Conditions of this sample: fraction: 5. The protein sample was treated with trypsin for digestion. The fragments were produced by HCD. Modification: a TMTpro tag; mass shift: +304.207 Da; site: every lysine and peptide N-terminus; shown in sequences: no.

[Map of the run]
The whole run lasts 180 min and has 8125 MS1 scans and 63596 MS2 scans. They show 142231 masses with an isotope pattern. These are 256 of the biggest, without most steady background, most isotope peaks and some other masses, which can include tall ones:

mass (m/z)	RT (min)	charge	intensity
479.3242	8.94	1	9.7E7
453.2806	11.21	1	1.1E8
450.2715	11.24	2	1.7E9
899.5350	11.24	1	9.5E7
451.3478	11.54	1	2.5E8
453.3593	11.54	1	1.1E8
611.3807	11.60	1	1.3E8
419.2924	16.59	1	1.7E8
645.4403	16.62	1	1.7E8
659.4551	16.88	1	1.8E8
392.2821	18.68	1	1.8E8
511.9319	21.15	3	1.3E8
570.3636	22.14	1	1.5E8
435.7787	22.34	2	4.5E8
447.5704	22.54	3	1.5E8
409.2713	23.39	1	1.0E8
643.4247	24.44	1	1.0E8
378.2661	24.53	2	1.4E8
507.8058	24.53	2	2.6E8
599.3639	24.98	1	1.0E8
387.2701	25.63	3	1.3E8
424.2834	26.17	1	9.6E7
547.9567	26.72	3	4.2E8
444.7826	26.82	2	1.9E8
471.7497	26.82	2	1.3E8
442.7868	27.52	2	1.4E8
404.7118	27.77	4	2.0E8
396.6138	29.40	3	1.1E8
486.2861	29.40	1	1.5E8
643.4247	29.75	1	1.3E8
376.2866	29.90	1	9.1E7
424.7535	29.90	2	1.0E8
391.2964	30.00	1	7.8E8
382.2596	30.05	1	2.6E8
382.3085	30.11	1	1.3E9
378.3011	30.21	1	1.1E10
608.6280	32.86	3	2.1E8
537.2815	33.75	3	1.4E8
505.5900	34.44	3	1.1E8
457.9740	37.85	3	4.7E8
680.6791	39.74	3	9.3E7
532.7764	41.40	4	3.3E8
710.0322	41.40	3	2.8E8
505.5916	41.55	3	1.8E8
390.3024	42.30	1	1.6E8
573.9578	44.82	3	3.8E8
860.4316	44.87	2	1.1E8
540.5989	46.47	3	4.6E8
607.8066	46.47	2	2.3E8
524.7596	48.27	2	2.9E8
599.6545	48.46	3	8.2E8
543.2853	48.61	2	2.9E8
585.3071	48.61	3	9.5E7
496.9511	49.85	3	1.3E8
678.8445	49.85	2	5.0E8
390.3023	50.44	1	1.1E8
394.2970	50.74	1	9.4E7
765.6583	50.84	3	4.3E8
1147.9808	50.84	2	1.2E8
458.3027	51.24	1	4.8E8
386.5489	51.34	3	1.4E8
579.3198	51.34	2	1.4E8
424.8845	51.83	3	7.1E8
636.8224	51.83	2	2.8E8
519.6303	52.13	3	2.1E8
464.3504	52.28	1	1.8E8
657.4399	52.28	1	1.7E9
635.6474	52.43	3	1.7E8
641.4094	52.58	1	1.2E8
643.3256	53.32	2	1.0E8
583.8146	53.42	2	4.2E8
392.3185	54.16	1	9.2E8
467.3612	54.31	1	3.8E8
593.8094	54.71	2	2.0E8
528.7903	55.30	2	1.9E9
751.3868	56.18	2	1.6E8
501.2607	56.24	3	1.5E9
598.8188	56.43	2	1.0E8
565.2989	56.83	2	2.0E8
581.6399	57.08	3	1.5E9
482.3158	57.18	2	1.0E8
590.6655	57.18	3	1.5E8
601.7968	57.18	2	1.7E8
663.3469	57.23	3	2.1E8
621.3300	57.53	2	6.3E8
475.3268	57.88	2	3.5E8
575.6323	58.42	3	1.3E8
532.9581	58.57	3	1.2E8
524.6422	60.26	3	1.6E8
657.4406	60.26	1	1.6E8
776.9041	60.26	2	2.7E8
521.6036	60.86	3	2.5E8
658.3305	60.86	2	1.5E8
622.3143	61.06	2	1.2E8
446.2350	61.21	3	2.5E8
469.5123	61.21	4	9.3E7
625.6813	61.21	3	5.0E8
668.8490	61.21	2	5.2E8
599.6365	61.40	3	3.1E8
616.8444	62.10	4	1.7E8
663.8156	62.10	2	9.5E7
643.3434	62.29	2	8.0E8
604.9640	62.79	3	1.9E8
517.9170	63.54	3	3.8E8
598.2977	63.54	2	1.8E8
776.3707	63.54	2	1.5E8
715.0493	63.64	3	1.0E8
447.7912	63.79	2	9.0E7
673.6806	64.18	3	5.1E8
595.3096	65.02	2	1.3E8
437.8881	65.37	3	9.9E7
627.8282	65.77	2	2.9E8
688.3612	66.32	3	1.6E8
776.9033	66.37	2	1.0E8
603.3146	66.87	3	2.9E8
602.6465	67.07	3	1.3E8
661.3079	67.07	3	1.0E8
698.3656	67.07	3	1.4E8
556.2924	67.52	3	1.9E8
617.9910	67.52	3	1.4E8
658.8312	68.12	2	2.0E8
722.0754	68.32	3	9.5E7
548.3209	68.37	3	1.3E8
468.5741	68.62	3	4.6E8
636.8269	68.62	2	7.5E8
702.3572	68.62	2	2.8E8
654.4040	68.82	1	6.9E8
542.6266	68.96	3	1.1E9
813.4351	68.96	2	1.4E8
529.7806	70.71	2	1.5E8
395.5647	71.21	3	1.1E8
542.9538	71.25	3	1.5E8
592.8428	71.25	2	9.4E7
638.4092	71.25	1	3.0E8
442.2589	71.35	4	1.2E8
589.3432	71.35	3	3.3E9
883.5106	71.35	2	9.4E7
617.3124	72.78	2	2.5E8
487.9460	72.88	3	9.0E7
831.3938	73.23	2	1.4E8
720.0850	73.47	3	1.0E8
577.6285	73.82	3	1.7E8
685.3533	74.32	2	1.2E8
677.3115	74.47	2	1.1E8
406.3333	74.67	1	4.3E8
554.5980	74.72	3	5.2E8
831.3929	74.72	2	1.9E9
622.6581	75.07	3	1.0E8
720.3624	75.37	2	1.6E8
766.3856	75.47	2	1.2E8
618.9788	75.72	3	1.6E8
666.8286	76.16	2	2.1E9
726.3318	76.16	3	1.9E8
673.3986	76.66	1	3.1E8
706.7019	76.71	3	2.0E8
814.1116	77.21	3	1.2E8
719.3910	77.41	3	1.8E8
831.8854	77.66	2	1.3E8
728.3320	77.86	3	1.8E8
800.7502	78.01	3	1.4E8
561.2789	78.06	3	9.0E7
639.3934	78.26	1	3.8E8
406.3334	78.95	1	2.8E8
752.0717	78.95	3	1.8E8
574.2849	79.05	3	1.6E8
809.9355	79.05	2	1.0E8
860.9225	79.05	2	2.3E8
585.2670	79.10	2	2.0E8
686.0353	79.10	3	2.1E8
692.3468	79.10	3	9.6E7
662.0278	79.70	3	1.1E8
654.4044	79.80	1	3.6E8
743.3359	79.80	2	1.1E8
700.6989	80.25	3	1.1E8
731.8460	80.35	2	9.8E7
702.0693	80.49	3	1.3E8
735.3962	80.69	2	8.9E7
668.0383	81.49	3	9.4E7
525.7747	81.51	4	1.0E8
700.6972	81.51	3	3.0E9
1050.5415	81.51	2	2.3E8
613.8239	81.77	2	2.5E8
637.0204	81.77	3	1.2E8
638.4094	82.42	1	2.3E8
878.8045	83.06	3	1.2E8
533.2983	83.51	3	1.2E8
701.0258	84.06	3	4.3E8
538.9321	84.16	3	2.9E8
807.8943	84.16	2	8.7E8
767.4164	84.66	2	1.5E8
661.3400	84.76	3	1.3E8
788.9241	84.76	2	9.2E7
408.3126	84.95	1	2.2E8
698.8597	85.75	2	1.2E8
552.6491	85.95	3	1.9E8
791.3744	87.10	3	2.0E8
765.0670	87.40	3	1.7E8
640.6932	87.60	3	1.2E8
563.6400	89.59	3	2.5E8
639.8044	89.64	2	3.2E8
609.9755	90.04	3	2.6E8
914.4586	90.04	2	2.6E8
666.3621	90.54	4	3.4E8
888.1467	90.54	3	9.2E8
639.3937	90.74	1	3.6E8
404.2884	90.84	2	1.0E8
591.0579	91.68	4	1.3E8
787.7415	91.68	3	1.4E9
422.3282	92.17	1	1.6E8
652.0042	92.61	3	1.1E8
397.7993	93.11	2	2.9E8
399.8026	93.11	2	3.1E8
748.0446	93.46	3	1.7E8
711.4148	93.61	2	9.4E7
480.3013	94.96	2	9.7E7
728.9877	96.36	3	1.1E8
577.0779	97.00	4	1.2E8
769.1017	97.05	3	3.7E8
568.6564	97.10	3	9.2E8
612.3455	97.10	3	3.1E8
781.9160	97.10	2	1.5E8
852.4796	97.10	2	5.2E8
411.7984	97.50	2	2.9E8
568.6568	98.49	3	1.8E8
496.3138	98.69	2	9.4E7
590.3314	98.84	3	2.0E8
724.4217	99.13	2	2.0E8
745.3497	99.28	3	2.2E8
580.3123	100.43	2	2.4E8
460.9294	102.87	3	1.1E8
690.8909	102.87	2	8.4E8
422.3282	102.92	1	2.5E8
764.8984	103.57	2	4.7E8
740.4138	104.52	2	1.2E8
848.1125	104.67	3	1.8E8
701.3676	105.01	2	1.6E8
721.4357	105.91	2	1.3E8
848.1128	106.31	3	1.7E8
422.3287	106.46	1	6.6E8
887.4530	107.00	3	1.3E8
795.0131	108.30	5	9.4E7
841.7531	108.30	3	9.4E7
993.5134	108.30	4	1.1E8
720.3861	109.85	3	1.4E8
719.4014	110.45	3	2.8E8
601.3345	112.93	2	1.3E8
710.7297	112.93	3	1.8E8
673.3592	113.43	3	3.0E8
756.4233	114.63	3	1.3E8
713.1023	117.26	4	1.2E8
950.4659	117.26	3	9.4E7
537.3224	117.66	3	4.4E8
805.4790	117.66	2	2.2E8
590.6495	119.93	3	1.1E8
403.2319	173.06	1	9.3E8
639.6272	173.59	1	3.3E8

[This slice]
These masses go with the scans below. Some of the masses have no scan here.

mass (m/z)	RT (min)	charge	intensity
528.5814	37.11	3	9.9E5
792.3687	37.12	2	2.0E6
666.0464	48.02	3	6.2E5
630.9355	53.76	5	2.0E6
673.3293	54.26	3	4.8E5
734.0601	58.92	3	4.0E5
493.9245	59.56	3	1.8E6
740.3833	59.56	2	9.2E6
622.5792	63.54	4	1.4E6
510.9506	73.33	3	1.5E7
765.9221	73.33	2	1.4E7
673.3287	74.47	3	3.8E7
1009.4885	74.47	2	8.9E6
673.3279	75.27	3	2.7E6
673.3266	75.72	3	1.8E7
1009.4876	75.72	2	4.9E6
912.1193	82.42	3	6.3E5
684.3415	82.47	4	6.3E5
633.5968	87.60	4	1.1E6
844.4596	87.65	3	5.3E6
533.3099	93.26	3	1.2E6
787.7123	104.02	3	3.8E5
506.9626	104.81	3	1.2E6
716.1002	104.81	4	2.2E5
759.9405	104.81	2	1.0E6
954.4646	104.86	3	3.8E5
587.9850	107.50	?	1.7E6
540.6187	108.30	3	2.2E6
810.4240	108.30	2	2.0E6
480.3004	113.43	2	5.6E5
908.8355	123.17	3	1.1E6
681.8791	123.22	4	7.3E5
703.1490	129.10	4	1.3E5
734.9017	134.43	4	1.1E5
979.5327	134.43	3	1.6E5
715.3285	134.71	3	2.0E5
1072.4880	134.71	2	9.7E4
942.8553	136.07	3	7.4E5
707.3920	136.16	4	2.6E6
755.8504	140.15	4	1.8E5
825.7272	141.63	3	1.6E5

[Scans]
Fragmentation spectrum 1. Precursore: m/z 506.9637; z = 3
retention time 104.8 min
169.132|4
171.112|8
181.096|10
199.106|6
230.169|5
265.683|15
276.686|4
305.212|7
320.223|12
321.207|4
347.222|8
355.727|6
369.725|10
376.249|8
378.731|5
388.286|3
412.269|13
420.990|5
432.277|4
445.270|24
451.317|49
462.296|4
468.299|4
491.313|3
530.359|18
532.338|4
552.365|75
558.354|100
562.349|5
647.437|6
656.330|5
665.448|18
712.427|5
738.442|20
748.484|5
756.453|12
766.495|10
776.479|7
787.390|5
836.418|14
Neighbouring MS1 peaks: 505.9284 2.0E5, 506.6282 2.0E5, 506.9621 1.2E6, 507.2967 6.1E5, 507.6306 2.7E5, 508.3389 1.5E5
Candidate: AS[Phospho]LPTLTK, probability 99%
Marked peaks:
* 171.112 = int. PT-CO
* 181.096 = int. PT-H2O
* 199.106 = int. PT
* 276.686 = y2 2+
* 305.212 = tag ion
* 376.249 = b1
* 432.277 = y5 2+
* 445.270 = b2-H3PO4
* 451.317 = y1
* 552.365 = y2
* 558.354 = b3-H3PO4
* 647.437 = y3-H2O
* 656.330 = b3
* 665.448 = y3
* 748.484 = y4-H2O
* 756.453 = b5-H3PO4
* 766.495 = y4
* 836.418 = b5-H2O

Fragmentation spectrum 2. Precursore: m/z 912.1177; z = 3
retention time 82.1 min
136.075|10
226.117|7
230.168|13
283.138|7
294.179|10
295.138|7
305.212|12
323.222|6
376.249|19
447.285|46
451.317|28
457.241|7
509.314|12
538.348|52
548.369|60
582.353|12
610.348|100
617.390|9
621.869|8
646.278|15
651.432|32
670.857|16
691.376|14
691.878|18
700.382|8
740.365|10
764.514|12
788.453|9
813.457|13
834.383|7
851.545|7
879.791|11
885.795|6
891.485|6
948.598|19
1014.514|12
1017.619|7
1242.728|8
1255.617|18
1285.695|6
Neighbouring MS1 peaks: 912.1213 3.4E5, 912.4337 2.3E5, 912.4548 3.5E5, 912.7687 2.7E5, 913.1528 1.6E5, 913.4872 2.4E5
Candidate: AAYPPSYSNPPVYHGNS[Phospho]PK, probability 98%
Marked peaks:
* 136.075 = immonium Y
* 294.179 = int. PPV
* 305.212 = tag ion
* 376.249 = b1
* 447.285 = b2
* 451.317 = y1
* 457.241 = int. PPVY
* 548.369 = y2
* 582.353 = a3
* 610.348 = b3
* 617.390 = y3-H3PO4
* 646.278 = int. PPSYSN
* 691.376 = y10-H3PO4 2+
* 691.878 = y10-H3PO4 2+ iso1
* 740.365 = y10 2+
* 788.453 = y5-H3PO4
* 891.485 = b6
* 1255.617 = b9

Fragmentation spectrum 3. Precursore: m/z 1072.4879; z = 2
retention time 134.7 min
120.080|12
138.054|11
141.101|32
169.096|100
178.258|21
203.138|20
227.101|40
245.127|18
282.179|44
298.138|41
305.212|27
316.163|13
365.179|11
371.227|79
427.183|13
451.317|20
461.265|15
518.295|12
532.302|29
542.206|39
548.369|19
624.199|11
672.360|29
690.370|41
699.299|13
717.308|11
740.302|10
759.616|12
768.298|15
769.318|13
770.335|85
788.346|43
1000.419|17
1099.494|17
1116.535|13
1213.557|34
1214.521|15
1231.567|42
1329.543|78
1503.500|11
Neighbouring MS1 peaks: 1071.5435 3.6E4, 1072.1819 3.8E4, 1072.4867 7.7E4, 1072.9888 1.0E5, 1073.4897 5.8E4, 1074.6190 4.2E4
Candidate: SS[Phospho]ASAPDVDDPEAFPALA, probability 90%; else S[Phospho]SASAPDVDDPEAFPALA, probability 10%
The site of the modification is ambiguous.
Marked peaks (best match):
* 120.080 = immonium F
* 141.101 = int. AP-CO
* 169.096 = int. AP
* 203.138 = y2
* 227.101 = int. PE
* 245.127 = int. FP
* 282.179 = int. PAL
* 298.138 = int. PEA
* 305.212 = tag ion
* 316.163 = int. AFP
* 371.227 = y4
* 427.183 = int. PDVD
* 461.265 = b2-H3PO4
* 518.295 = y5
* 532.302 = b3-H3PO4
* 542.206 = int. PDVDD
* 690.370 = b5-H3PO4
* 699.299 = b4-H2O
* 717.308 = b4
* 770.335 = b5-H2O
* 788.346 = b5
* 1000.419 = b7
* 1099.494 = b8
* 1116.535 = b9-H3PO4
* 1214.521 = b9
* 1231.567 = b10-H3PO4
* 1329.543 = b10

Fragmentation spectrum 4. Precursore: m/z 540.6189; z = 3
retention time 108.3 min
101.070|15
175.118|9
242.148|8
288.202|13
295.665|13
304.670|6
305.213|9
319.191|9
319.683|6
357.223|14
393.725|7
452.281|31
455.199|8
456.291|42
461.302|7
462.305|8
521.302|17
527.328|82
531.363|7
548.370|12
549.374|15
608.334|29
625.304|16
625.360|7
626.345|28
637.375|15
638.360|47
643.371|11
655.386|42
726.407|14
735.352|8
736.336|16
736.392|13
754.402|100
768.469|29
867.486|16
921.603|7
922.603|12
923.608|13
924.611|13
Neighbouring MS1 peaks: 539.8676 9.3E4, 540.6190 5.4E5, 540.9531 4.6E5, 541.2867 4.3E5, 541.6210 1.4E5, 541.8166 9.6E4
Candidate: FSSQLQAVS[Phospho]LR, probability 99%
Marked peaks:
* 101.070 = immonium Q
* 175.118 = y1
* 242.148 = int. QL
* 288.202 = y2
* 305.213 = tag ion
* 357.223 = y3-H3PO4
* 452.281 = b1
* 455.199 = y3
* 456.291 = y4-H3PO4
* 521.302 = b2-H2O
* 527.328 = y5-H3PO4
* 608.334 = b3-H2O
* 625.304 = y5
* 626.345 = b3
* 655.386 = y6-H3PO4
* 726.407 = a4
* 735.352 = y6-H2O
* 736.336 = y6-NH3
* 736.392 = b4-H2O
* 754.402 = b4
* 768.469 = y7-H3PO4
* 867.486 = b5

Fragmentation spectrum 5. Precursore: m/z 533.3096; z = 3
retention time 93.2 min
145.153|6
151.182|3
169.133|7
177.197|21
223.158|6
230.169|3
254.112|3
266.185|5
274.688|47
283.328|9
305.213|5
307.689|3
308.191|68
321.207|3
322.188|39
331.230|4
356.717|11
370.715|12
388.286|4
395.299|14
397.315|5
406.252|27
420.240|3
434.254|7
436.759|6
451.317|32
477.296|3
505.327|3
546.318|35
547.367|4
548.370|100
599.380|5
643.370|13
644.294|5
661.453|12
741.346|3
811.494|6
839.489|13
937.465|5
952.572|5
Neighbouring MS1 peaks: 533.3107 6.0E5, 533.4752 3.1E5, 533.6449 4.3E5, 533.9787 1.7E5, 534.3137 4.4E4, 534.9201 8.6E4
Candidate: TAS[Phospho]PPVLPK, probability 99%
Marked peaks:
* 274.688 = y2 2+
* 305.213 = tag ion
* 331.230 = y3 2+
* 451.317 = y1
* 477.296 = b2
* 546.318 = b3-H3PO4
* 548.370 = y2
* 643.370 = b4-H3PO4
* 644.294 = b3
* 661.453 = y3
* 741.346 = b4
* 839.489 = b6-H3PO4
* 937.465 = b6
* 952.572 = b7-H3PO4

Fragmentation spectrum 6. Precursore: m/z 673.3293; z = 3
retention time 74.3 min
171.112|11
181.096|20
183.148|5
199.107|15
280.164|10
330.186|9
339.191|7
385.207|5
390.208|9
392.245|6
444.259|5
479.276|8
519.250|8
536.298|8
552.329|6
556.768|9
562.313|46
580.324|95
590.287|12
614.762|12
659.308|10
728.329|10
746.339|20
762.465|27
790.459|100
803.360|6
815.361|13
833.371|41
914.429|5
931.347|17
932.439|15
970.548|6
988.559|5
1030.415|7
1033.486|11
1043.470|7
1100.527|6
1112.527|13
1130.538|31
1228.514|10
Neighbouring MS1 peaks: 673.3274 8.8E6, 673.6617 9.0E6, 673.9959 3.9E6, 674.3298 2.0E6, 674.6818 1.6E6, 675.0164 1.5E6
Candidate: SSTPLPTVSSS[Phospho]AENTR, probability 95%; else SSTPLPTVSS[Phospho]SAENTR, probability 5%
The site of the modification is ambiguous.
Marked peaks (best match):
* 171.112 = int. TP-CO
* 181.096 = int. TP-H2O
* 199.107 = int. TP
* 385.207 = int. PTVS
* 390.208 = y3
* 392.245 = b1
* 479.276 = b2
* 519.250 = y4
* 552.329 = a3
* 562.313 = b3-H2O
* 580.324 = b3
* 590.287 = y5
* 614.762 = y11 2+
* 659.308 = y6-H3PO4
* 746.339 = y7-H3PO4
* 762.465 = a5
* 790.459 = b5
* 833.371 = y8-H3PO4
* 931.347 = y8
* 932.439 = y9-H3PO4
* 970.548 = b7-H2O
* 988.559 = b7
* 1030.415 = y9
* 1033.486 = y10-H3PO4
* 1130.538 = y11-H3PO4
* 1228.514 = y11

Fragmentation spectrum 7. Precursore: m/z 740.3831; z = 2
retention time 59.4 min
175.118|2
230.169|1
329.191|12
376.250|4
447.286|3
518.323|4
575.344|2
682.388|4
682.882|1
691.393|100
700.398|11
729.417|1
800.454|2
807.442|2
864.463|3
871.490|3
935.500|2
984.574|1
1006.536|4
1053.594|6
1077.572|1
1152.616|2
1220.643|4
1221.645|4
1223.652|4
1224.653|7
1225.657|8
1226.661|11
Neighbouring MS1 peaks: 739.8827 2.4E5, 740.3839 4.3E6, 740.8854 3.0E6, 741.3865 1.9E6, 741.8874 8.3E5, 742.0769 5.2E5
Candidate: AAAGPGAALS[Phospho]PGR, probability 99%
Marked peaks:
* 175.118 = y1
* 329.191 = y3
* 376.250 = b1
* 447.286 = b2
* 518.323 = b3
* 575.344 = b4
* 691.393 = precursor-H3PO4 2+
* 729.417 = b6
* 800.454 = b7
* 807.442 = y9-H3PO4
* 864.463 = y10-H3PO4
* 871.490 = b8
* 935.500 = y11-H3PO4
* 984.574 = b9
* 1006.536 = y12-H3PO4
* 1053.594 = b10-H3PO4

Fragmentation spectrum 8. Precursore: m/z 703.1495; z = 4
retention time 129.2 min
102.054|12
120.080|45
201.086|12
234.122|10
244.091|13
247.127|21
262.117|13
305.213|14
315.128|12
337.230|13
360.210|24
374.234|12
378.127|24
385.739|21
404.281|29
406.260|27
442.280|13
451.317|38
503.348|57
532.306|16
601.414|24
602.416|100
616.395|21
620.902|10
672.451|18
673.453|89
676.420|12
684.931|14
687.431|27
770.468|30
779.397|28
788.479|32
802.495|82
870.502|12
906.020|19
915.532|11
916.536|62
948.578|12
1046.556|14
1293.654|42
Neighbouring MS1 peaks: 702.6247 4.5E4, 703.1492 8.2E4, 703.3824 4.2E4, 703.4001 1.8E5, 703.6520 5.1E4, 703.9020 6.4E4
Candidate: TPLATIADQQQLQLS[Phospho]PLKR, probability 80%; else another sequence or form, probability 20%
Marked peaks:
* 305.213 = tag ion
* 406.260 = b1
* 532.306 = y10 3+
* 616.395 = b3
* 620.902 = y8-H3PO4 2+
* 684.931 = y9-H3PO4 2+
* 687.431 = b4
* 770.468 = b5-H2O
* 788.479 = b5
* 870.502 = y12-H3PO4 2+
* 906.020 = y13-H3PO4 2+

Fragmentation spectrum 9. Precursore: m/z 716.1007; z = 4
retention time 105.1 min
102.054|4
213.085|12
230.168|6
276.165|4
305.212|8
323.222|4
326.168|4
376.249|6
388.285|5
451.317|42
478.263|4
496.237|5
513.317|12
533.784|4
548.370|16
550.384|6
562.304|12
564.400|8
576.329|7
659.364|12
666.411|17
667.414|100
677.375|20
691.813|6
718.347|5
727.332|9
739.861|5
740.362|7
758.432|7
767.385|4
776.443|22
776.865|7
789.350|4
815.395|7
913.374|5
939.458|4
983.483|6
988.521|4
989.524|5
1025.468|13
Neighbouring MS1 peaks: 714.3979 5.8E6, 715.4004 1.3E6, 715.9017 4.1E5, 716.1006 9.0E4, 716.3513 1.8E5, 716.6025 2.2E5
Candidate: AAETVPDLPSPPTEAPAPASNTS[Phospho]TR, probability 45%; else AAETVPDLPSPPTEAPAPAS[Phospho]NTSTR, probability 30%; else AAETVPDLPSPPTEAPAPASNT[Phospho]STR, probability 10%; else another sequence or form, probability 15%
The site of the modification is ambiguous.
Marked peaks (best match):
* 102.054 = immonium E
* 276.165 = y2
* 305.212 = tag ion
* 326.168 = int. PDL
* 376.249 = b1
* 496.237 = int. PPTEA
* 576.329 = b3
* 659.364 = b4-H2O
* 677.375 = b4
* 718.347 = y7-H3PO4
* 739.861 = y15-H3PO4 2+
* 740.362 = y15-H3PO4 2+ iso1
* 758.432 = b5-H2O
* 776.443 = b5
* 815.395 = y8-H3PO4
* 913.374 = y8
* 983.483 = y10-H3PO4
* 988.521 = b7
* 989.524 = b7 iso1

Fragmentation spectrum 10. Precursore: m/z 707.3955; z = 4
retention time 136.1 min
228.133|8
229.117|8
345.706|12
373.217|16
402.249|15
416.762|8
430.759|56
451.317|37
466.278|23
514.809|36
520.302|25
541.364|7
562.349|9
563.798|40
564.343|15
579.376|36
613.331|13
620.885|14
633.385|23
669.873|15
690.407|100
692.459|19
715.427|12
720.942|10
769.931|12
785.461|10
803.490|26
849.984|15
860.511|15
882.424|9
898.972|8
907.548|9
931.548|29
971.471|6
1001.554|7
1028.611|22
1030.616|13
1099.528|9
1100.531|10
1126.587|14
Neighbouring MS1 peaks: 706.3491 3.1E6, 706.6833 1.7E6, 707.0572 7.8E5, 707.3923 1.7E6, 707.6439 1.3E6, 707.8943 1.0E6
Candidate: GSALGIGAVEESLIVPGKS[Phospho]PTR, probability 98%
Marked peaks:
* 228.133 = int. GIG
* 229.117 = int. VE
* 373.217 = y3
* 466.278 = y6-H3PO4 2+
* 514.809 = y7-H3PO4 2+
* 520.302 = b3
* 563.798 = y7 2+
* 564.343 = y8-H3PO4 2+
* 613.331 = y8 2+
* 620.885 = y9-H3PO4 2+
* 633.385 = b4
* 669.873 = y9 2+
* 690.407 = b5
* 720.942 = y11-H3PO4 2+
* 769.931 = y11 2+
* 785.461 = y12-H3PO4 2+
* 803.490 = b6
* 849.984 = y13-H3PO4 2+
* 860.511 = b7
* 898.972 = y13 2+
* 931.548 = b8
* 1028.611 = y7-H3PO4
* 1030.616 = b9
* 1126.587 = y7

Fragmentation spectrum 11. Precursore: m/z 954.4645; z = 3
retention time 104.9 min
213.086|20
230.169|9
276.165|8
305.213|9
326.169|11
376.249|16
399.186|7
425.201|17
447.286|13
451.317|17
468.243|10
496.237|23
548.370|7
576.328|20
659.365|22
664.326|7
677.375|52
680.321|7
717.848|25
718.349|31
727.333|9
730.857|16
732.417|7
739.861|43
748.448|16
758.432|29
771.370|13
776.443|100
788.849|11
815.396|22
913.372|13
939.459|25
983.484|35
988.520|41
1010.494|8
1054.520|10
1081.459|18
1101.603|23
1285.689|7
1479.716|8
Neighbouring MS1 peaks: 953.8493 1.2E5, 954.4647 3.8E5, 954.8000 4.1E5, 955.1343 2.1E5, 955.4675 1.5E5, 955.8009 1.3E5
Candidate: AAETVPDLPSPPTEAPAPASNTS[Phospho]TR, probability 45%; else AAETVPDLPSPPTEAPAPAS[Phospho]NTSTR, probability 35%; else AAETVPDLPSPPTEAPAPASNT[Phospho]STR, probability 10%
The site of the modification is ambiguous.
Marked peaks (best match):
* 213.086 = int. PD
* 276.165 = y2
* 305.213 = tag ion
* 326.169 = int. PDL
* 376.249 = b1
* 399.186 = int. PTEA
* 425.201 = int. PPTE
* 447.286 = b2
* 496.237 = int. PPTEA
* 576.328 = b3
* 659.365 = b4-H2O
* 677.375 = b4
* 718.349 = y7-H3PO4
* 739.861 = y15-H3PO4 2+
* 748.448 = a5
* 758.432 = b5-H2O
* 776.443 = b5
* 788.849 = y15 2+
* 815.396 = y8-H3PO4
* 913.372 = y8
* 983.484 = y10-H3PO4
* 988.520 = b7
* 1054.520 = y11-H3PO4
* 1081.459 = y10
* 1101.603 = b8
* 1285.689 = b10

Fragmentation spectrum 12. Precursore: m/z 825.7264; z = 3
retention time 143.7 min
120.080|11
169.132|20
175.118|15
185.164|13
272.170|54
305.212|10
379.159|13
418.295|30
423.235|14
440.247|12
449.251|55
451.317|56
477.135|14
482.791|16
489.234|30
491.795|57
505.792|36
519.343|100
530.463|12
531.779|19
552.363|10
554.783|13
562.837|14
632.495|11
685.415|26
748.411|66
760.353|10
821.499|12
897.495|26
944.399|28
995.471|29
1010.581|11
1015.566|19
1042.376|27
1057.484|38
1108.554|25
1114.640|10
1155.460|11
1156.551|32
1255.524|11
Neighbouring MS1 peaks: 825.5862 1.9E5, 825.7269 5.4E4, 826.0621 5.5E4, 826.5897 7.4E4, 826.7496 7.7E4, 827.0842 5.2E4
Candidate: LTPS[Phospho]PDIIVLS[Phospho]DNEASSPR, probability 60%; else LTPS[Phospho]PDIIVLSDNEASS[Phospho]PR, probability 30%; else LTPS[Phospho]PDIIVLSDNEAS[Phospho]SPR, probability 5%
The site of the modification is ambiguous.
Marked peaks (best match):
* 175.118 = y1
* 272.170 = y2
* 305.212 = tag ion
* 418.295 = b1
* 477.135 = int. PS[Phospho]PD
* 519.343 = b2
* 685.415 = b4-H3PO4
* 760.353 = y7
* 897.495 = b6-H3PO4
* 944.399 = y9-H3PO4
* 995.471 = b6
* 1010.581 = b7-H3PO4
* 1042.376 = y9
* 1057.484 = y10-H3PO4
* 1108.554 = b7
* 1155.460 = y10
* 1156.551 = y11-H3PO4

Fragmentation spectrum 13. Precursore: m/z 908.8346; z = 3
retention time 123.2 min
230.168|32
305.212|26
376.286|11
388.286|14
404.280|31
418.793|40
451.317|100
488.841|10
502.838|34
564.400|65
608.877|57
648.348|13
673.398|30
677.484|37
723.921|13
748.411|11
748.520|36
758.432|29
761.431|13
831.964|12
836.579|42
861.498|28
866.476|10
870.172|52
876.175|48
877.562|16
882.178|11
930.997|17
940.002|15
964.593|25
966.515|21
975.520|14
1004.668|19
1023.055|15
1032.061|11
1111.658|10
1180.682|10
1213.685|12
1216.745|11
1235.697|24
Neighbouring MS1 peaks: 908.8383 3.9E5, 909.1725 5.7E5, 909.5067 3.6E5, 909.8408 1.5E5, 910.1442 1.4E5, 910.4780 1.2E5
Candidate: VKPAPDETS[Phospho]FSEALLK, probability 98%
Marked peaks:
* 305.212 = tag ion
* 376.286 = a1
* 404.280 = b1
* 418.793 = b2 2+
* 451.317 = y1
* 502.838 = b4 2+
* 564.400 = y2
* 608.877 = b6 2+
* 673.398 = b7 2+
* 677.484 = y3
* 723.921 = b8 2+
* 748.520 = y4
* 758.432 = b9-H3PO4 2+
* 831.964 = b10-H3PO4 2+
* 836.579 = b2
* 876.175 = precursor-H3PO4 3+
* 877.562 = y5
* 940.002 = b12-H3PO4 2+
* 964.593 = y6
* 975.520 = b13-H3PO4 2+
* 1004.668 = b4
* 1032.061 = b14-H3PO4 2+
* 1111.658 = y7
* 1180.682 = y8-H3PO4
* 1216.745 = b6

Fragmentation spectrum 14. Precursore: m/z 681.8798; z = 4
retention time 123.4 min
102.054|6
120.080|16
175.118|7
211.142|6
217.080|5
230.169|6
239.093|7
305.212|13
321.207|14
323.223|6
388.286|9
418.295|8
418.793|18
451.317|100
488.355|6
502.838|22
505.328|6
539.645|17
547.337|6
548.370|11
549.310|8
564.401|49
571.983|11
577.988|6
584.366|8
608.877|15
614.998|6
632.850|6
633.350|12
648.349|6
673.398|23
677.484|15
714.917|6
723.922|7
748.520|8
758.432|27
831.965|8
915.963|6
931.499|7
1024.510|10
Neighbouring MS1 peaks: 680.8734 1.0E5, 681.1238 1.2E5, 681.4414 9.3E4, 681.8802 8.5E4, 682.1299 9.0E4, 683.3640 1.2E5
The same neutral mass as scan 13, in a different charge state and at about the same time. The peaks in common include scan 13's b4 2+, b6 2+, b7 2+, b8 2+, y1, y2, y3 and y4.
Candidate: VKPAPDETS[Phospho]FSEALLK, probability 60%; else VKPAPDET[Phospho]SFSEALLK, probability 35%
The site of the modification is ambiguous.
Marked peaks (best match):
* 102.054 = immonium E
* 120.080 = immonium F
* 217.080 = int. SE
* 305.212 = tag ion
* 418.793 = b2 2+
* 451.317 = y1
* 502.838 = b4 2+
* 564.401 = y2
* 608.877 = b6 2+
* 673.398 = b7 2+
* 677.484 = y3
* 714.917 = b8-H2O 2+
* 723.922 = b8 2+
* 748.520 = y4
* 758.432 = b9-H3PO4 2+
* 831.965 = b10-H3PO4 2+
* 915.963 = b11-NH3 2+
* 1024.510 = b13 2+

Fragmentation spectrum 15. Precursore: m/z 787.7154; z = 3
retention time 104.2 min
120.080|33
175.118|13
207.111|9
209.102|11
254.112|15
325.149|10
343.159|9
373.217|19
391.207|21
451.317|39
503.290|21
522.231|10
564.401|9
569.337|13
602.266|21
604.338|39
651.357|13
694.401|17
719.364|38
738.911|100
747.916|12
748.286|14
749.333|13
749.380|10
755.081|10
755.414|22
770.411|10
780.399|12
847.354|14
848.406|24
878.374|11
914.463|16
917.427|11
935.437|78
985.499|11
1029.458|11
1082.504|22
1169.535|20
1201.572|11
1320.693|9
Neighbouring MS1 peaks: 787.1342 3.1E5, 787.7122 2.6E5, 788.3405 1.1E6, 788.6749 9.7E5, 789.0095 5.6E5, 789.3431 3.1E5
Candidate: S[Phospho]M[Oxidation]EVLSITDAGSGGSPVPTR, probability 90%
Marked peaks:
* 175.118 = y1
* 373.217 = y3
* 569.337 = y5
* 748.286 = b3
* 749.380 = b4-H3PO4
* 770.411 = y8
* 847.354 = b4
* 914.463 = y10
* 985.499 = y11
* 1029.458 = b6-H2O
* 1201.572 = y13

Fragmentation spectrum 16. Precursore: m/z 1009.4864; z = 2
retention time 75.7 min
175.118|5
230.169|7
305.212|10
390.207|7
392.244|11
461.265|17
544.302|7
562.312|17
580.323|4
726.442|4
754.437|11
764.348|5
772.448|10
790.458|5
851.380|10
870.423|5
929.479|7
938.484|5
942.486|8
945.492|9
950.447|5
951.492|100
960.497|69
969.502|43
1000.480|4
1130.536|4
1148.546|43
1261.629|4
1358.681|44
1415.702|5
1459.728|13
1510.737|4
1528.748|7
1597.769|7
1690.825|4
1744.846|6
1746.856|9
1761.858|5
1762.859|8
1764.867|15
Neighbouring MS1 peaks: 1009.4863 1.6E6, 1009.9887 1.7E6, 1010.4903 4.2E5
Candidate: SS[Phospho]TPLPTVSSSAENTR, probability 90%; else SST[Phospho]PLPTVSSSAENTR, probability 5%
The site of the modification is ambiguous.
Marked peaks (best match):
* 175.118 = y1
* 305.212 = tag ion
* 390.207 = y3
* 392.244 = b1
* 461.265 = b2-H3PO4
* 562.312 = b3-H3PO4
* 764.348 = y7
* 772.448 = b5-H3PO4
* 851.380 = y8
* 870.423 = b5
* 950.447 = y9
* 960.497 = precursor-H3PO4 2+
* 1000.480 = precursor-H2O 2+
* 1130.536 = y11-H2O
* 1148.546 = y11
* 1261.629 = y12
* 1358.681 = y13
* 1459.728 = y14
* 1528.748 = y15-H3PO4

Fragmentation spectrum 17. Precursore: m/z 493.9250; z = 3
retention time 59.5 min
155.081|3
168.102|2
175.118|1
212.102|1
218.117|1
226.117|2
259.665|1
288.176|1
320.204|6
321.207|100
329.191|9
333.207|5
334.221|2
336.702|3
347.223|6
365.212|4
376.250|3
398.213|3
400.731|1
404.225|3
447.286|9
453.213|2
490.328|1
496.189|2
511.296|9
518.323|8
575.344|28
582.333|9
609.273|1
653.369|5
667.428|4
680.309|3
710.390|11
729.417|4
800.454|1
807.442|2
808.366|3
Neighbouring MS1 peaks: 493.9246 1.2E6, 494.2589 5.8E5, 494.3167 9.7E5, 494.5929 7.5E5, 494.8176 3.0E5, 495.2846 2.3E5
Same neutral mass as scan 7, in a different charge state and at about the same time. Shared peaks include scan 7's b1, b2, b3, b4, b6, b7, y1 and y3.
Candidate: AAAGPGAALS[Phospho]PGR, probability 98%
Marked peaks:
* 155.081 = int. GP
* 175.118 = y1
* 212.102 = int. GPG
* 226.117 = int. AGP
* 329.191 = y3
* 376.250 = b1
* 398.213 = y4-H3PO4
* 404.225 = y9-H3PO4 2+
* 447.286 = b2
* 453.213 = y9 2+
* 490.328 = a3
* 496.189 = y4
* 511.296 = y5-H3PO4
* 518.323 = b3
* 575.344 = b4
* 582.333 = y6-H3PO4
* 609.273 = y5
* 653.369 = y7-H3PO4
* 680.309 = y6
* 710.390 = y8-H3PO4
* 729.417 = b6
* 800.454 = b7
* 807.442 = y9-H3PO4
* 808.366 = y8

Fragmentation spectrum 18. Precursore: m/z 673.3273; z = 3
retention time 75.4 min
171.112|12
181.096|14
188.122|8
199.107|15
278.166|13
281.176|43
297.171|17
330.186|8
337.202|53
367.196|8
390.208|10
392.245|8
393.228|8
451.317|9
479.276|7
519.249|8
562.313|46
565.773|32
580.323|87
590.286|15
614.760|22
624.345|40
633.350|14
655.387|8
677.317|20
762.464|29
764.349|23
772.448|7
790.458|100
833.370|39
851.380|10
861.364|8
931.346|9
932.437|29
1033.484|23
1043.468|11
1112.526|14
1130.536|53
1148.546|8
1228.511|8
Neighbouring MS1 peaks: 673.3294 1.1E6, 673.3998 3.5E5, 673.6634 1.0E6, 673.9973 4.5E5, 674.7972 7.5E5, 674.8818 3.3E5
Same neutral mass as scan 16, at another charge and at about the same time. A modification may sit on another residue here, which would move the fragments between the two sites. Shared peaks include scan 16's b1, y3 and y7.
Candidate: SSTPLPTVS[Phospho]SSAENTR, probability 95%
Marked peaks:
* 171.112 = int. TP-CO
* 181.096 = int. TP-H2O
* 199.107 = int. TP
* 390.208 = y3
* 392.245 = b1
* 479.276 = b2
* 519.249 = y4
* 562.313 = b3-H2O
* 565.773 = y11-H3PO4 2+
* 580.323 = b3
* 590.286 = y5
* 614.760 = y11 2+
* 677.317 = y6
* 762.464 = a5
* 764.349 = y7
* 772.448 = b5-H2O
* 790.458 = b5
* 833.370 = y8-H3PO4
* 931.346 = y8
* 932.437 = y9-H3PO4
* 1033.484 = y10-H3PO4
* 1130.536 = y11-H3PO4
* 1228.511 = y11

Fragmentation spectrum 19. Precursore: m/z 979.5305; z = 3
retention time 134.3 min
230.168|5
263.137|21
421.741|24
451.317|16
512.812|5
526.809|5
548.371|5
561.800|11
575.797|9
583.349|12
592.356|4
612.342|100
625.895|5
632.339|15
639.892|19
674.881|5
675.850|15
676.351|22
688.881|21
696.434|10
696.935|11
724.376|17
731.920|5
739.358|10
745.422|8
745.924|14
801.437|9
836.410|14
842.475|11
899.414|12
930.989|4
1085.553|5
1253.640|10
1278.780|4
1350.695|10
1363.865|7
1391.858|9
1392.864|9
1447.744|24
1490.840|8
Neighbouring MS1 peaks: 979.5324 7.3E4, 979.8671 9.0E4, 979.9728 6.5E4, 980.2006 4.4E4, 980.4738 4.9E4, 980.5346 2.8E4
Candidate: SRQPS[Phospho]PLLLLPPPAGLTSDPGPSVR, probability 75%; else S[Phospho]RQPSPLLLLPPPAGLTSDPGPSVR, probability 15%
The site of the modification is ambiguous.
Marked peaks (best match):
* 421.741 = b5-H3PO4 2+
* 526.809 = b7-H3PO4 2+
* 575.797 = b7 2+
* 583.349 = b8-H3PO4 2+
* 612.342 = y6
* 632.339 = b8 2+
* 639.892 = b9-H3PO4 2+
* 675.850 = y14 2+
* 676.351 = y14 2+ iso1
* 688.881 = b9 2+
* 696.434 = b10-H3PO4 2+
* 696.935 = b10-H3PO4 2+ iso1
* 724.376 = y15 2+
* 745.422 = b10 2+
* 745.924 = b10 2+ iso1
* 842.475 = b12 2+
* 1085.553 = y11
* 1253.640 = y13
* 1278.780 = b9-H3PO4
* 1350.695 = y14
* 1391.858 = b10-H3PO4
* 1392.864 = b10-H3PO4 iso1
* 1447.744 = y15

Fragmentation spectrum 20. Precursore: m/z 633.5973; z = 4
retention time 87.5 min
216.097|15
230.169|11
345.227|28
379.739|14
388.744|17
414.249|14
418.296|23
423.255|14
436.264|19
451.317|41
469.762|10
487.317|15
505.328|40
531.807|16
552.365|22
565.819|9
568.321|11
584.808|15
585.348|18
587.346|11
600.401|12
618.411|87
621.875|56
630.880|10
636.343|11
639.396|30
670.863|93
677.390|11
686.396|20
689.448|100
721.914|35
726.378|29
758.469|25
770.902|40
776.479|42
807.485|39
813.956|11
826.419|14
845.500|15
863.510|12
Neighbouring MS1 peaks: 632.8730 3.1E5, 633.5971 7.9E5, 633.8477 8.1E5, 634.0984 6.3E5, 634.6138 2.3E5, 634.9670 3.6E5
Candidate: ISLASSQAEPVRT[Phospho]PASTK, probability 95%
Marked peaks:
* 216.097 = int. SQ
* 418.296 = b1
* 451.317 = y1
* 487.317 = b2-H2O
* 505.328 = b2
* 552.365 = y2
* 600.401 = b3-H2O
* 618.411 = b3
* 621.875 = y9-H3PO4 2+
* 639.396 = y3
* 670.863 = y9 2+
* 686.396 = y10-H3PO4 2+
* 689.448 = b4
* 721.914 = y11-H3PO4 2+
* 726.378 = y10-H2O 2+
* 758.469 = b5-H2O
* 770.902 = y11 2+
* 776.479 = b5
* 807.485 = y5
* 813.956 = b13-H3PO4 2+
* 826.419 = y12-NH3 2+
* 845.500 = b6-H2O
* 863.510 = b6

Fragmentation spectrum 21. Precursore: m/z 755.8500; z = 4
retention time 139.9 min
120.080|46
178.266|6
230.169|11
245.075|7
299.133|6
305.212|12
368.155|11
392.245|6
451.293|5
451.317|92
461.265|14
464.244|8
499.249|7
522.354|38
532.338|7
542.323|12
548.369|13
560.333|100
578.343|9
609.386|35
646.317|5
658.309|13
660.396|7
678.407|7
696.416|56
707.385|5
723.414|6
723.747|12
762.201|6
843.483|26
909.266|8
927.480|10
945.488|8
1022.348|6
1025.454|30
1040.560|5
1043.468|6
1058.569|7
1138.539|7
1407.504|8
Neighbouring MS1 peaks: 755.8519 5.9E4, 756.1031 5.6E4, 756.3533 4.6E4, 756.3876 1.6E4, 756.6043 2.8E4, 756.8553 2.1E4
Candidate: SS[Phospho]VPSGGSLFGDDEDDDLFSSAK, probability 80%; else another sequence or form, probability 20%
Marked peaks:
* 120.080 = immonium F
* 245.075 = int. DE
* 299.133 = int. PSGG
* 305.212 = tag ion
* 392.245 = b1
* 451.317 = y1
* 461.265 = b2-H3PO4
* 499.249 = int. PSGGSL
* 522.354 = y2
* 560.333 = b3-H3PO4
* 609.386 = y3
* 658.309 = b3
* 678.407 = y4-H2O
* 696.416 = y4
* 843.483 = y5
* 945.488 = b8-H3PO4
* 1025.454 = b8-H2O
* 1043.468 = b8
* 1058.569 = b9-H3PO4
* 1138.539 = b9-H2O

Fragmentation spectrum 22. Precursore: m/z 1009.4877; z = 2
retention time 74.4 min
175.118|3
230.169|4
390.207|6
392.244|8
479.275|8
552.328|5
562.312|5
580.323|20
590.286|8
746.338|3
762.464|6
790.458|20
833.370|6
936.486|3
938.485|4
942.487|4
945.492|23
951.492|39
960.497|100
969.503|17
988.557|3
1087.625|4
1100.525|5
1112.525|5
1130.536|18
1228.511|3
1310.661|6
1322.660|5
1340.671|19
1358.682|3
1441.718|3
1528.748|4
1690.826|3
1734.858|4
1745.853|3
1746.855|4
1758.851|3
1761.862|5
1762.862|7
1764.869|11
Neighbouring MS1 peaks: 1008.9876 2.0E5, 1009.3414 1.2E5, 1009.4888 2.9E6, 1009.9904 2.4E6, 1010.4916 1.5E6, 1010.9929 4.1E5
Candidate: SSTPLPTVSSS[Phospho]AENTR, probability 50%; else SSTPLPTVSS[Phospho]SAENTR, probability 40%; else SSTPLPTVS[Phospho]SSAENTR, probability 10%
The site of the modification is ambiguous.
Marked peaks (best match):
* 175.118 = y1
* 390.207 = y3
* 392.244 = b1
* 479.275 = b2
* 552.328 = a3
* 562.312 = b3-H2O
* 580.323 = b3
* 590.286 = y5
* 746.338 = y7-H3PO4
* 762.464 = a5
* 790.458 = b5
* 833.370 = y8-H3PO4
* 960.497 = precursor-H3PO4 2+
* 988.557 = b7
* 1087.625 = b8
* 1130.536 = y11-H3PO4
* 1228.511 = y11
* 1340.671 = y13-H3PO4
* 1441.718 = y14-H3PO4
* 1528.748 = y15-H3PO4

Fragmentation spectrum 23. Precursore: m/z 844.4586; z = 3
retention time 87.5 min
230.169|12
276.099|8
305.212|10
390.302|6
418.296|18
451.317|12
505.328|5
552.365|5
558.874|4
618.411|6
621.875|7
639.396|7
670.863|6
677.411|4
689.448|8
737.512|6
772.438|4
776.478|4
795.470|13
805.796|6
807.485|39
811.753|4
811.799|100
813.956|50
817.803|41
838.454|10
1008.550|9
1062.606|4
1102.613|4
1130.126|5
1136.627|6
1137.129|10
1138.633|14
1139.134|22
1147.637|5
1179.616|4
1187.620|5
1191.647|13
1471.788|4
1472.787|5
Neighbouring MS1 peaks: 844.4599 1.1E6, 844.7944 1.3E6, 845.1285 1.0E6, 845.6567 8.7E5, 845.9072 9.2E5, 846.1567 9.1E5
Same neutral mass as scan 20, in a different charge state and at about the same time. Recurring here: that scan's b3, b4, b5, y1, y2, y3, y5 and y9 2+.
Candidate: ISLASSQAEPVRT[Phospho]PASTK, probability 99%
Marked peaks:
* 305.212 = tag ion
* 390.302 = a1
* 418.296 = b1
* 451.317 = y1
* 505.328 = b2
* 552.365 = y2
* 618.411 = b3
* 621.875 = y9-H3PO4 2+
* 639.396 = y3
* 670.863 = y9 2+
* 689.448 = b4
* 772.438 = b12 2+
* 776.478 = b5
* 807.485 = y5
* 811.799 = precursor-H3PO4 3+
* 813.956 = b13-H3PO4 2+
* 838.454 = precursor-H2O 3+
* 1008.550 = y17-H3PO4 2+
* 1062.606 = b8
* 1191.647 = b9

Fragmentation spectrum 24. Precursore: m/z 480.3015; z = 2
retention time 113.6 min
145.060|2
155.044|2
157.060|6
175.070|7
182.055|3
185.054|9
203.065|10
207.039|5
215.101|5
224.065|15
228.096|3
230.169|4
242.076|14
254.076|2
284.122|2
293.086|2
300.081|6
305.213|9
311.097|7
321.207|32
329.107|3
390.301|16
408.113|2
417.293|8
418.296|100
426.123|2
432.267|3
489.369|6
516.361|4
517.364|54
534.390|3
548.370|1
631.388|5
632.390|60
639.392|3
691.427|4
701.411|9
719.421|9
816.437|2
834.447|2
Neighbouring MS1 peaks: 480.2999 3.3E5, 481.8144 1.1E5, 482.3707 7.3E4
Candidate: unknown

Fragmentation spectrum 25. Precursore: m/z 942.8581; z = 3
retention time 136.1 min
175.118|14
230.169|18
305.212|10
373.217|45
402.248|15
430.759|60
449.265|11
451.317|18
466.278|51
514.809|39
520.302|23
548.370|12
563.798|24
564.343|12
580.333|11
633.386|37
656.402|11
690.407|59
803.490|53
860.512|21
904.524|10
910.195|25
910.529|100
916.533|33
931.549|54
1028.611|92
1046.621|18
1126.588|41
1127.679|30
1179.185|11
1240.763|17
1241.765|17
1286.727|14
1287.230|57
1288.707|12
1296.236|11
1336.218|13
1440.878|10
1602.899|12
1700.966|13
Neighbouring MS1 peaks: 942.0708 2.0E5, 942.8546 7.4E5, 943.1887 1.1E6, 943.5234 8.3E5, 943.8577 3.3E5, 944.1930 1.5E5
The same neutral mass as scan 10, in a different charge state and at about the same time. Recurring here: scan 10's b4, b5, b6, b7, b8, y3, y7 and y7 2+.
Candidate: GSALGIGAVEESLIVPGKS[Phospho]PTR, probability 98%
Marked peaks:
* 175.118 = y1
* 305.212 = tag ion
* 373.217 = y3
* 449.265 = b2
* 514.809 = y7-H3PO4 2+
* 520.302 = b3
* 563.798 = y7 2+
* 564.343 = y8-H3PO4 2+
* 633.386 = b4
* 690.407 = b5
* 803.490 = b6
* 860.512 = b7
* 910.195 = precursor-H3PO4 3+
* 931.549 = b8
* 1028.611 = y7-H3PO4
* 1126.588 = y7
* 1127.679 = y8-H3PO4
* 1240.763 = y9-H3PO4
* 1241.765 = y9-H3PO4 iso1
* 1288.707 = b11
* 1440.878 = y11-H3PO4
* 1700.966 = b15

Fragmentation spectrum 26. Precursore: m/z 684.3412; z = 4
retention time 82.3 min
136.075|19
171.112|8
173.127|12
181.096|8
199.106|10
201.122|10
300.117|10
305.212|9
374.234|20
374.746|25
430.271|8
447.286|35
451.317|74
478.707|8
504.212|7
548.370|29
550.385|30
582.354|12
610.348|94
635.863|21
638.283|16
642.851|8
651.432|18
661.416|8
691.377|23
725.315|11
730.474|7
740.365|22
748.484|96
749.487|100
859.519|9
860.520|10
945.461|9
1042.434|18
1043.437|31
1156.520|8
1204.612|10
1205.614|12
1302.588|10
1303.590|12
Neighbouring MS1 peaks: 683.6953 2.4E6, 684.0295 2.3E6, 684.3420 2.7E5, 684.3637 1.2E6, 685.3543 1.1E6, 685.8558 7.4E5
Same neutral mass as scan 2, in a different charge state and at about the same time. The peaks in common include that scan's b2, b3, y1, y2 and y10 2+.
Candidate: AAYPPSYSNPPVYHGNS[Phospho]PK, probability 75%; else another sequence or form, probability 25%
Marked peaks:
* 136.075 = immonium Y
* 305.212 = tag ion
* 447.286 = b2
* 451.317 = y1
* 548.370 = y2
* 582.354 = a3
* 610.348 = b3
* 642.851 = y9-H3PO4 2+
* 691.377 = y10-H3PO4 2+
* 740.365 = y10 2+

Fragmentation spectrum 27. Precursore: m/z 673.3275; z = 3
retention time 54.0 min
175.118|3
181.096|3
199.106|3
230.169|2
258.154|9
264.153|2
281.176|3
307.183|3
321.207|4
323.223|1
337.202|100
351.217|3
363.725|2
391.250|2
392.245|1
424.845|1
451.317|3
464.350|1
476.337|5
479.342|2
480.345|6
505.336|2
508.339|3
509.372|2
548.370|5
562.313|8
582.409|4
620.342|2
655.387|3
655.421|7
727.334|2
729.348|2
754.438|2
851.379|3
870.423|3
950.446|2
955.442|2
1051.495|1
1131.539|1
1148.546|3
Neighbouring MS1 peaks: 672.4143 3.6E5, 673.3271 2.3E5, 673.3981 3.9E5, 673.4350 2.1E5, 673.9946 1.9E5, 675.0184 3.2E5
Same neutral mass as scan 16, in a different charge state, but 22 min earlier. A modification may sit on another residue here, which would move the fragments between the two sites. Recurring here: scan 16's b1, b5, y1, y8, y9 and y11.
Candidate: SST[Phospho]PLPTVSSSAENTR, probability 65%; else SS[Phospho]TPLPTVSSSAENTR, probability 25%
The site of the modification is ambiguous.
Marked peaks (best match):
* 175.118 = y1
* 258.154 = y2-H2O
* 392.245 = b1
* 562.313 = b3-H3PO4
* 851.379 = y8
* 870.423 = b5
* 950.446 = y9
* 1051.495 = y10
* 1148.546 = y11

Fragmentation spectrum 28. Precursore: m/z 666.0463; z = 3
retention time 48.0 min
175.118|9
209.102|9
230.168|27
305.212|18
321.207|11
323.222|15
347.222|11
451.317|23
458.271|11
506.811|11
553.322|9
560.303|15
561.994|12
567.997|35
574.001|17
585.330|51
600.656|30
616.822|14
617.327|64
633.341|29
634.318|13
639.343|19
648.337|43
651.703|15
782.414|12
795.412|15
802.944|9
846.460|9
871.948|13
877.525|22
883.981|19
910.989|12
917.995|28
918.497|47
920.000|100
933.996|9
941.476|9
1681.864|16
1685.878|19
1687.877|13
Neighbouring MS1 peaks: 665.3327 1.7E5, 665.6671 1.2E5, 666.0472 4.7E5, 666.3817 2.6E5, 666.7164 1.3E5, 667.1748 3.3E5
Candidate: no confident match

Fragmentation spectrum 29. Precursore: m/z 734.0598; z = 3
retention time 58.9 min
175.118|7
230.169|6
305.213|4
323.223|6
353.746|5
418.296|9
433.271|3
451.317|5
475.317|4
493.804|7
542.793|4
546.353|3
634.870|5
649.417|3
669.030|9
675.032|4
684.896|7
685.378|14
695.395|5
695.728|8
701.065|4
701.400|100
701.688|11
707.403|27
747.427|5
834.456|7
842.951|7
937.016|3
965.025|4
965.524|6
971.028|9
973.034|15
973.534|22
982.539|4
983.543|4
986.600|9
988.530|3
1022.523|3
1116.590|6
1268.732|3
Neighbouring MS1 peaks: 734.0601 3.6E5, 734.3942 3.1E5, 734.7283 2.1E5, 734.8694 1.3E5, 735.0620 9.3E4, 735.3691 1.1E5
Candidate: LGASNSPGQPNS[Phospho]VKR, probability 95%
Marked peaks:
* 175.118 = y1
* 305.213 = tag ion
* 353.746 = y3 2+
* 418.296 = b1
* 475.317 = b2
* 493.804 = y6-H3PO4 2+
* 542.793 = y6 2+
* 546.353 = b3
* 634.870 = y9-H3PO4 2+
* 701.400 = precursor-H3PO4 3+
* 747.427 = b5
* 834.456 = b6
* 842.951 = y14-H3PO4 2+
* 986.600 = y6-H3PO4
* 988.530 = b8
* 1116.590 = b9
* 1268.732 = y9-H3PO4

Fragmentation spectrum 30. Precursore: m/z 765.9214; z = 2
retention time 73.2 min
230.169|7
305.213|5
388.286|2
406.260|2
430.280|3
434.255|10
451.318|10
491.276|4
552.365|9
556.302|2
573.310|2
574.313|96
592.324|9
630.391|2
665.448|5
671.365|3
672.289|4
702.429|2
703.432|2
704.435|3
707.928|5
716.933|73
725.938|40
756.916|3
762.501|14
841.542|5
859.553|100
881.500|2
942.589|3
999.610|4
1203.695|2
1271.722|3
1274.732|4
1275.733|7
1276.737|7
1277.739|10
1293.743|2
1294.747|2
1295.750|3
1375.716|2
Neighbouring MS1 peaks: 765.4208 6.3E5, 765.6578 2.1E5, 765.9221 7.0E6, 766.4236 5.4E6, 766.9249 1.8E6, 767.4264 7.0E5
Candidate: EGT[Phospho]PPLTK, probability 99%
Marked peaks:
* 305.213 = tag ion
* 406.260 = a1
* 430.280 = y5 2+
* 434.255 = b1
* 451.318 = y1
* 491.276 = b2
* 552.365 = y2
* 574.313 = b3-H3PO4
* 665.448 = y3
* 671.365 = b4-H3PO4
* 672.289 = b3
* 716.933 = precursor-H3PO4 2+
* 756.916 = precursor-H2O 2+
* 762.501 = y4
* 841.542 = y5-H2O
* 859.553 = y5
* 881.500 = b6-H3PO4
* 942.589 = y6-H3PO4
* 999.610 = y7-H3PO4

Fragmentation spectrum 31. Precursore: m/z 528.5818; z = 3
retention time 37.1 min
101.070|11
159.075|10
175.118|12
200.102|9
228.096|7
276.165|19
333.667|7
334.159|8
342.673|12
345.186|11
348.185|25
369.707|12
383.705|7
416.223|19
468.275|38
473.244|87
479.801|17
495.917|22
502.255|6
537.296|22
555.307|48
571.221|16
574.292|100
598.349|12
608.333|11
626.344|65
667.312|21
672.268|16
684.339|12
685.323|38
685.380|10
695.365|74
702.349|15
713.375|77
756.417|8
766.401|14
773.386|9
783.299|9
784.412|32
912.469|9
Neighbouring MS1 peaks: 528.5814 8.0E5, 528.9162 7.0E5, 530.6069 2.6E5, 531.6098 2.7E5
Candidate: YSASAQTGAS[Phospho]TR, probability 95%
Marked peaks:
* 101.070 = immonium Q
* 159.075 = int. SA
* 175.118 = y1
* 200.102 = int. AQ
* 276.165 = y2
* 345.186 = y3-H3PO4
* 416.223 = y4-H3PO4
* 468.275 = b1
* 473.244 = y5-H3PO4
* 495.917 = precursor-H3PO4 3+
* 537.296 = b2-H2O
* 555.307 = b2
* 571.221 = y5
* 574.292 = y6-H3PO4
* 598.349 = a3
* 608.333 = b3-H2O
* 626.344 = b3
* 672.268 = y6
* 685.380 = a4
* 695.365 = b4-H2O
* 702.349 = y7-H3PO4
* 713.375 = b4
* 756.417 = a5
* 766.401 = b5-H2O
* 773.386 = y8-H3PO4
* 783.299 = y7-NH3
* 784.412 = b5
* 912.469 = b6

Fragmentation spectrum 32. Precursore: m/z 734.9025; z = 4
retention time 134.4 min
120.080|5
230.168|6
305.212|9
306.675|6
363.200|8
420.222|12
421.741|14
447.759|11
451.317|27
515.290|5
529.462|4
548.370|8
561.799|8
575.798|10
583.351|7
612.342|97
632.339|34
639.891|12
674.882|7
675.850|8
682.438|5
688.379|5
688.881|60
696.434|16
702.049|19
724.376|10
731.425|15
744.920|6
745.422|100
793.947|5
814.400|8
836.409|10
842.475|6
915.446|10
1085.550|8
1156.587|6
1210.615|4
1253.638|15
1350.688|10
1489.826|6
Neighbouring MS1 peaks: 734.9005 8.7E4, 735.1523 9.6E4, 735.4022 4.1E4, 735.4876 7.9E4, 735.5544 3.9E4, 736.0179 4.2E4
Candidate: SRQPS[Phospho]PLLLLPPPAGLTSDPGPSVR, probability 80%; else S[Phospho]RQPSPLLLLPPPAGLTSDPGPSVR, probability 15%
The site of the modification is ambiguous.
Marked peaks (best match):
* 305.212 = tag ion
* 306.675 = y6 2+
* 363.200 = int. PPPA
* 420.222 = int. PPPAG
* 421.741 = b5-H3PO4 2+
* 515.290 = y5
* 575.798 = b7 2+
* 583.351 = b8-H3PO4 2+
* 612.342 = y6
* 632.339 = b8 2+
* 639.891 = b9-H3PO4 2+
* 675.850 = y14 2+
* 688.881 = b9 2+
* 696.434 = b10-H3PO4 2+
* 724.376 = y15 2+
* 745.422 = b10 2+
* 793.947 = b11 2+
* 814.400 = y8
* 842.475 = b12 2+
* 915.446 = y9
* 1085.550 = y11
* 1156.587 = y12
* 1253.638 = y13
* 1350.688 = y14
* 1489.826 = b10

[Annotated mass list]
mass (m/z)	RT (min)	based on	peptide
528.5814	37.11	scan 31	YSASAQTGAS[Phospho]TR
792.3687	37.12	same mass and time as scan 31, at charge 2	YSASAQTGAS[Phospho]TR
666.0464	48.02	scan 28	unlabelled
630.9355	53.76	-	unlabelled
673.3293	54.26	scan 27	SST[Phospho]PLPTVSSSAENTR (site uncertain)
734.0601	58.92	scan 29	LGASNSPGQPNS[Phospho]VKR
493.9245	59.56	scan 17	AAAGPGAALS[Phospho]PGR
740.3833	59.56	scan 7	AAAGPGAALS[Phospho]PGR
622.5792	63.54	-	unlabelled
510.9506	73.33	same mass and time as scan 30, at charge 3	EGT[Phospho]PPLTK
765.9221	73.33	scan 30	EGT[Phospho]PPLTK
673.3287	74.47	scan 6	SSTPLPTVSSS[Phospho]AENTR (site uncertain)
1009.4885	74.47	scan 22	SSTPLPTVSSS[Phospho]AENTR (site uncertain)
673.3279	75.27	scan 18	SSTPLPTVS[Phospho]SSAENTR
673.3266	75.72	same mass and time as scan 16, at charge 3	SS[Phospho]TPLPTVSSSAENTR (site uncertain)
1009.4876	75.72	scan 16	SS[Phospho]TPLPTVSSSAENTR (site uncertain)
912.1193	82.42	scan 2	AAYPPSYSNPPVYHGNS[Phospho]PK
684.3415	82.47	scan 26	AAYPPSYSNPPVYHGNS[Phospho]PK (uncertain)
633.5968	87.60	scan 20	ISLASSQAEPVRT[Phospho]PASTK
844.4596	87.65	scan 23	ISLASSQAEPVRT[Phospho]PASTK
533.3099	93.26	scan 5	TAS[Phospho]PPVLPK
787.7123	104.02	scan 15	S[Phospho]M[Oxidation]EVLSITDAGSGGSPVPTR
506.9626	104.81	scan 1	AS[Phospho]LPTLTK
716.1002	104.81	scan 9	AAETVPDLPSPPTEAPAPASNTS[Phospho]TR (site uncertain)
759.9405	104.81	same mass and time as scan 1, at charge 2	AS[Phospho]LPTLTK
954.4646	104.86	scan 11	AAETVPDLPSPPTEAPAPASNTS[Phospho]TR (site uncertain)
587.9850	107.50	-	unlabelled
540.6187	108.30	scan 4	FSSQLQAVS[Phospho]LR
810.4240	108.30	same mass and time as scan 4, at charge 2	FSSQLQAVS[Phospho]LR
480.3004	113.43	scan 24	unlabelled
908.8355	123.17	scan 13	VKPAPDETS[Phospho]FSEALLK
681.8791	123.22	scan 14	VKPAPDETS[Phospho]FSEALLK (site uncertain)
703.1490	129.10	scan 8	TPLATIADQQQLQLS[Phospho]PLKR (uncertain)
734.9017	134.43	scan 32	SRQPS[Phospho]PLLLLPPPAGLTSDPGPSVR (site uncertain)
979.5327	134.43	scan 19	SRQPS[Phospho]PLLLLPPPAGLTSDPGPSVR (site uncertain)
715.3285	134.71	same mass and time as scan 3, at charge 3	SS[Phospho]ASAPDVDDPEAFPALA (site uncertain)
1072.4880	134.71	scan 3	SS[Phospho]ASAPDVDDPEAFPALA (site uncertain)
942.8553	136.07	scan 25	GSALGIGAVEESLIVPGKS[Phospho]PTR
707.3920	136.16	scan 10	GSALGIGAVEESLIVPGKS[Phospho]PTR
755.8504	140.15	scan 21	SS[Phospho]VPSGGSLFGDDEDDDLFSSAK (uncertain)
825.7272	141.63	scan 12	LTPS[Phospho]PDIIVLS[Phospho]DNEASSPR (site uncertain)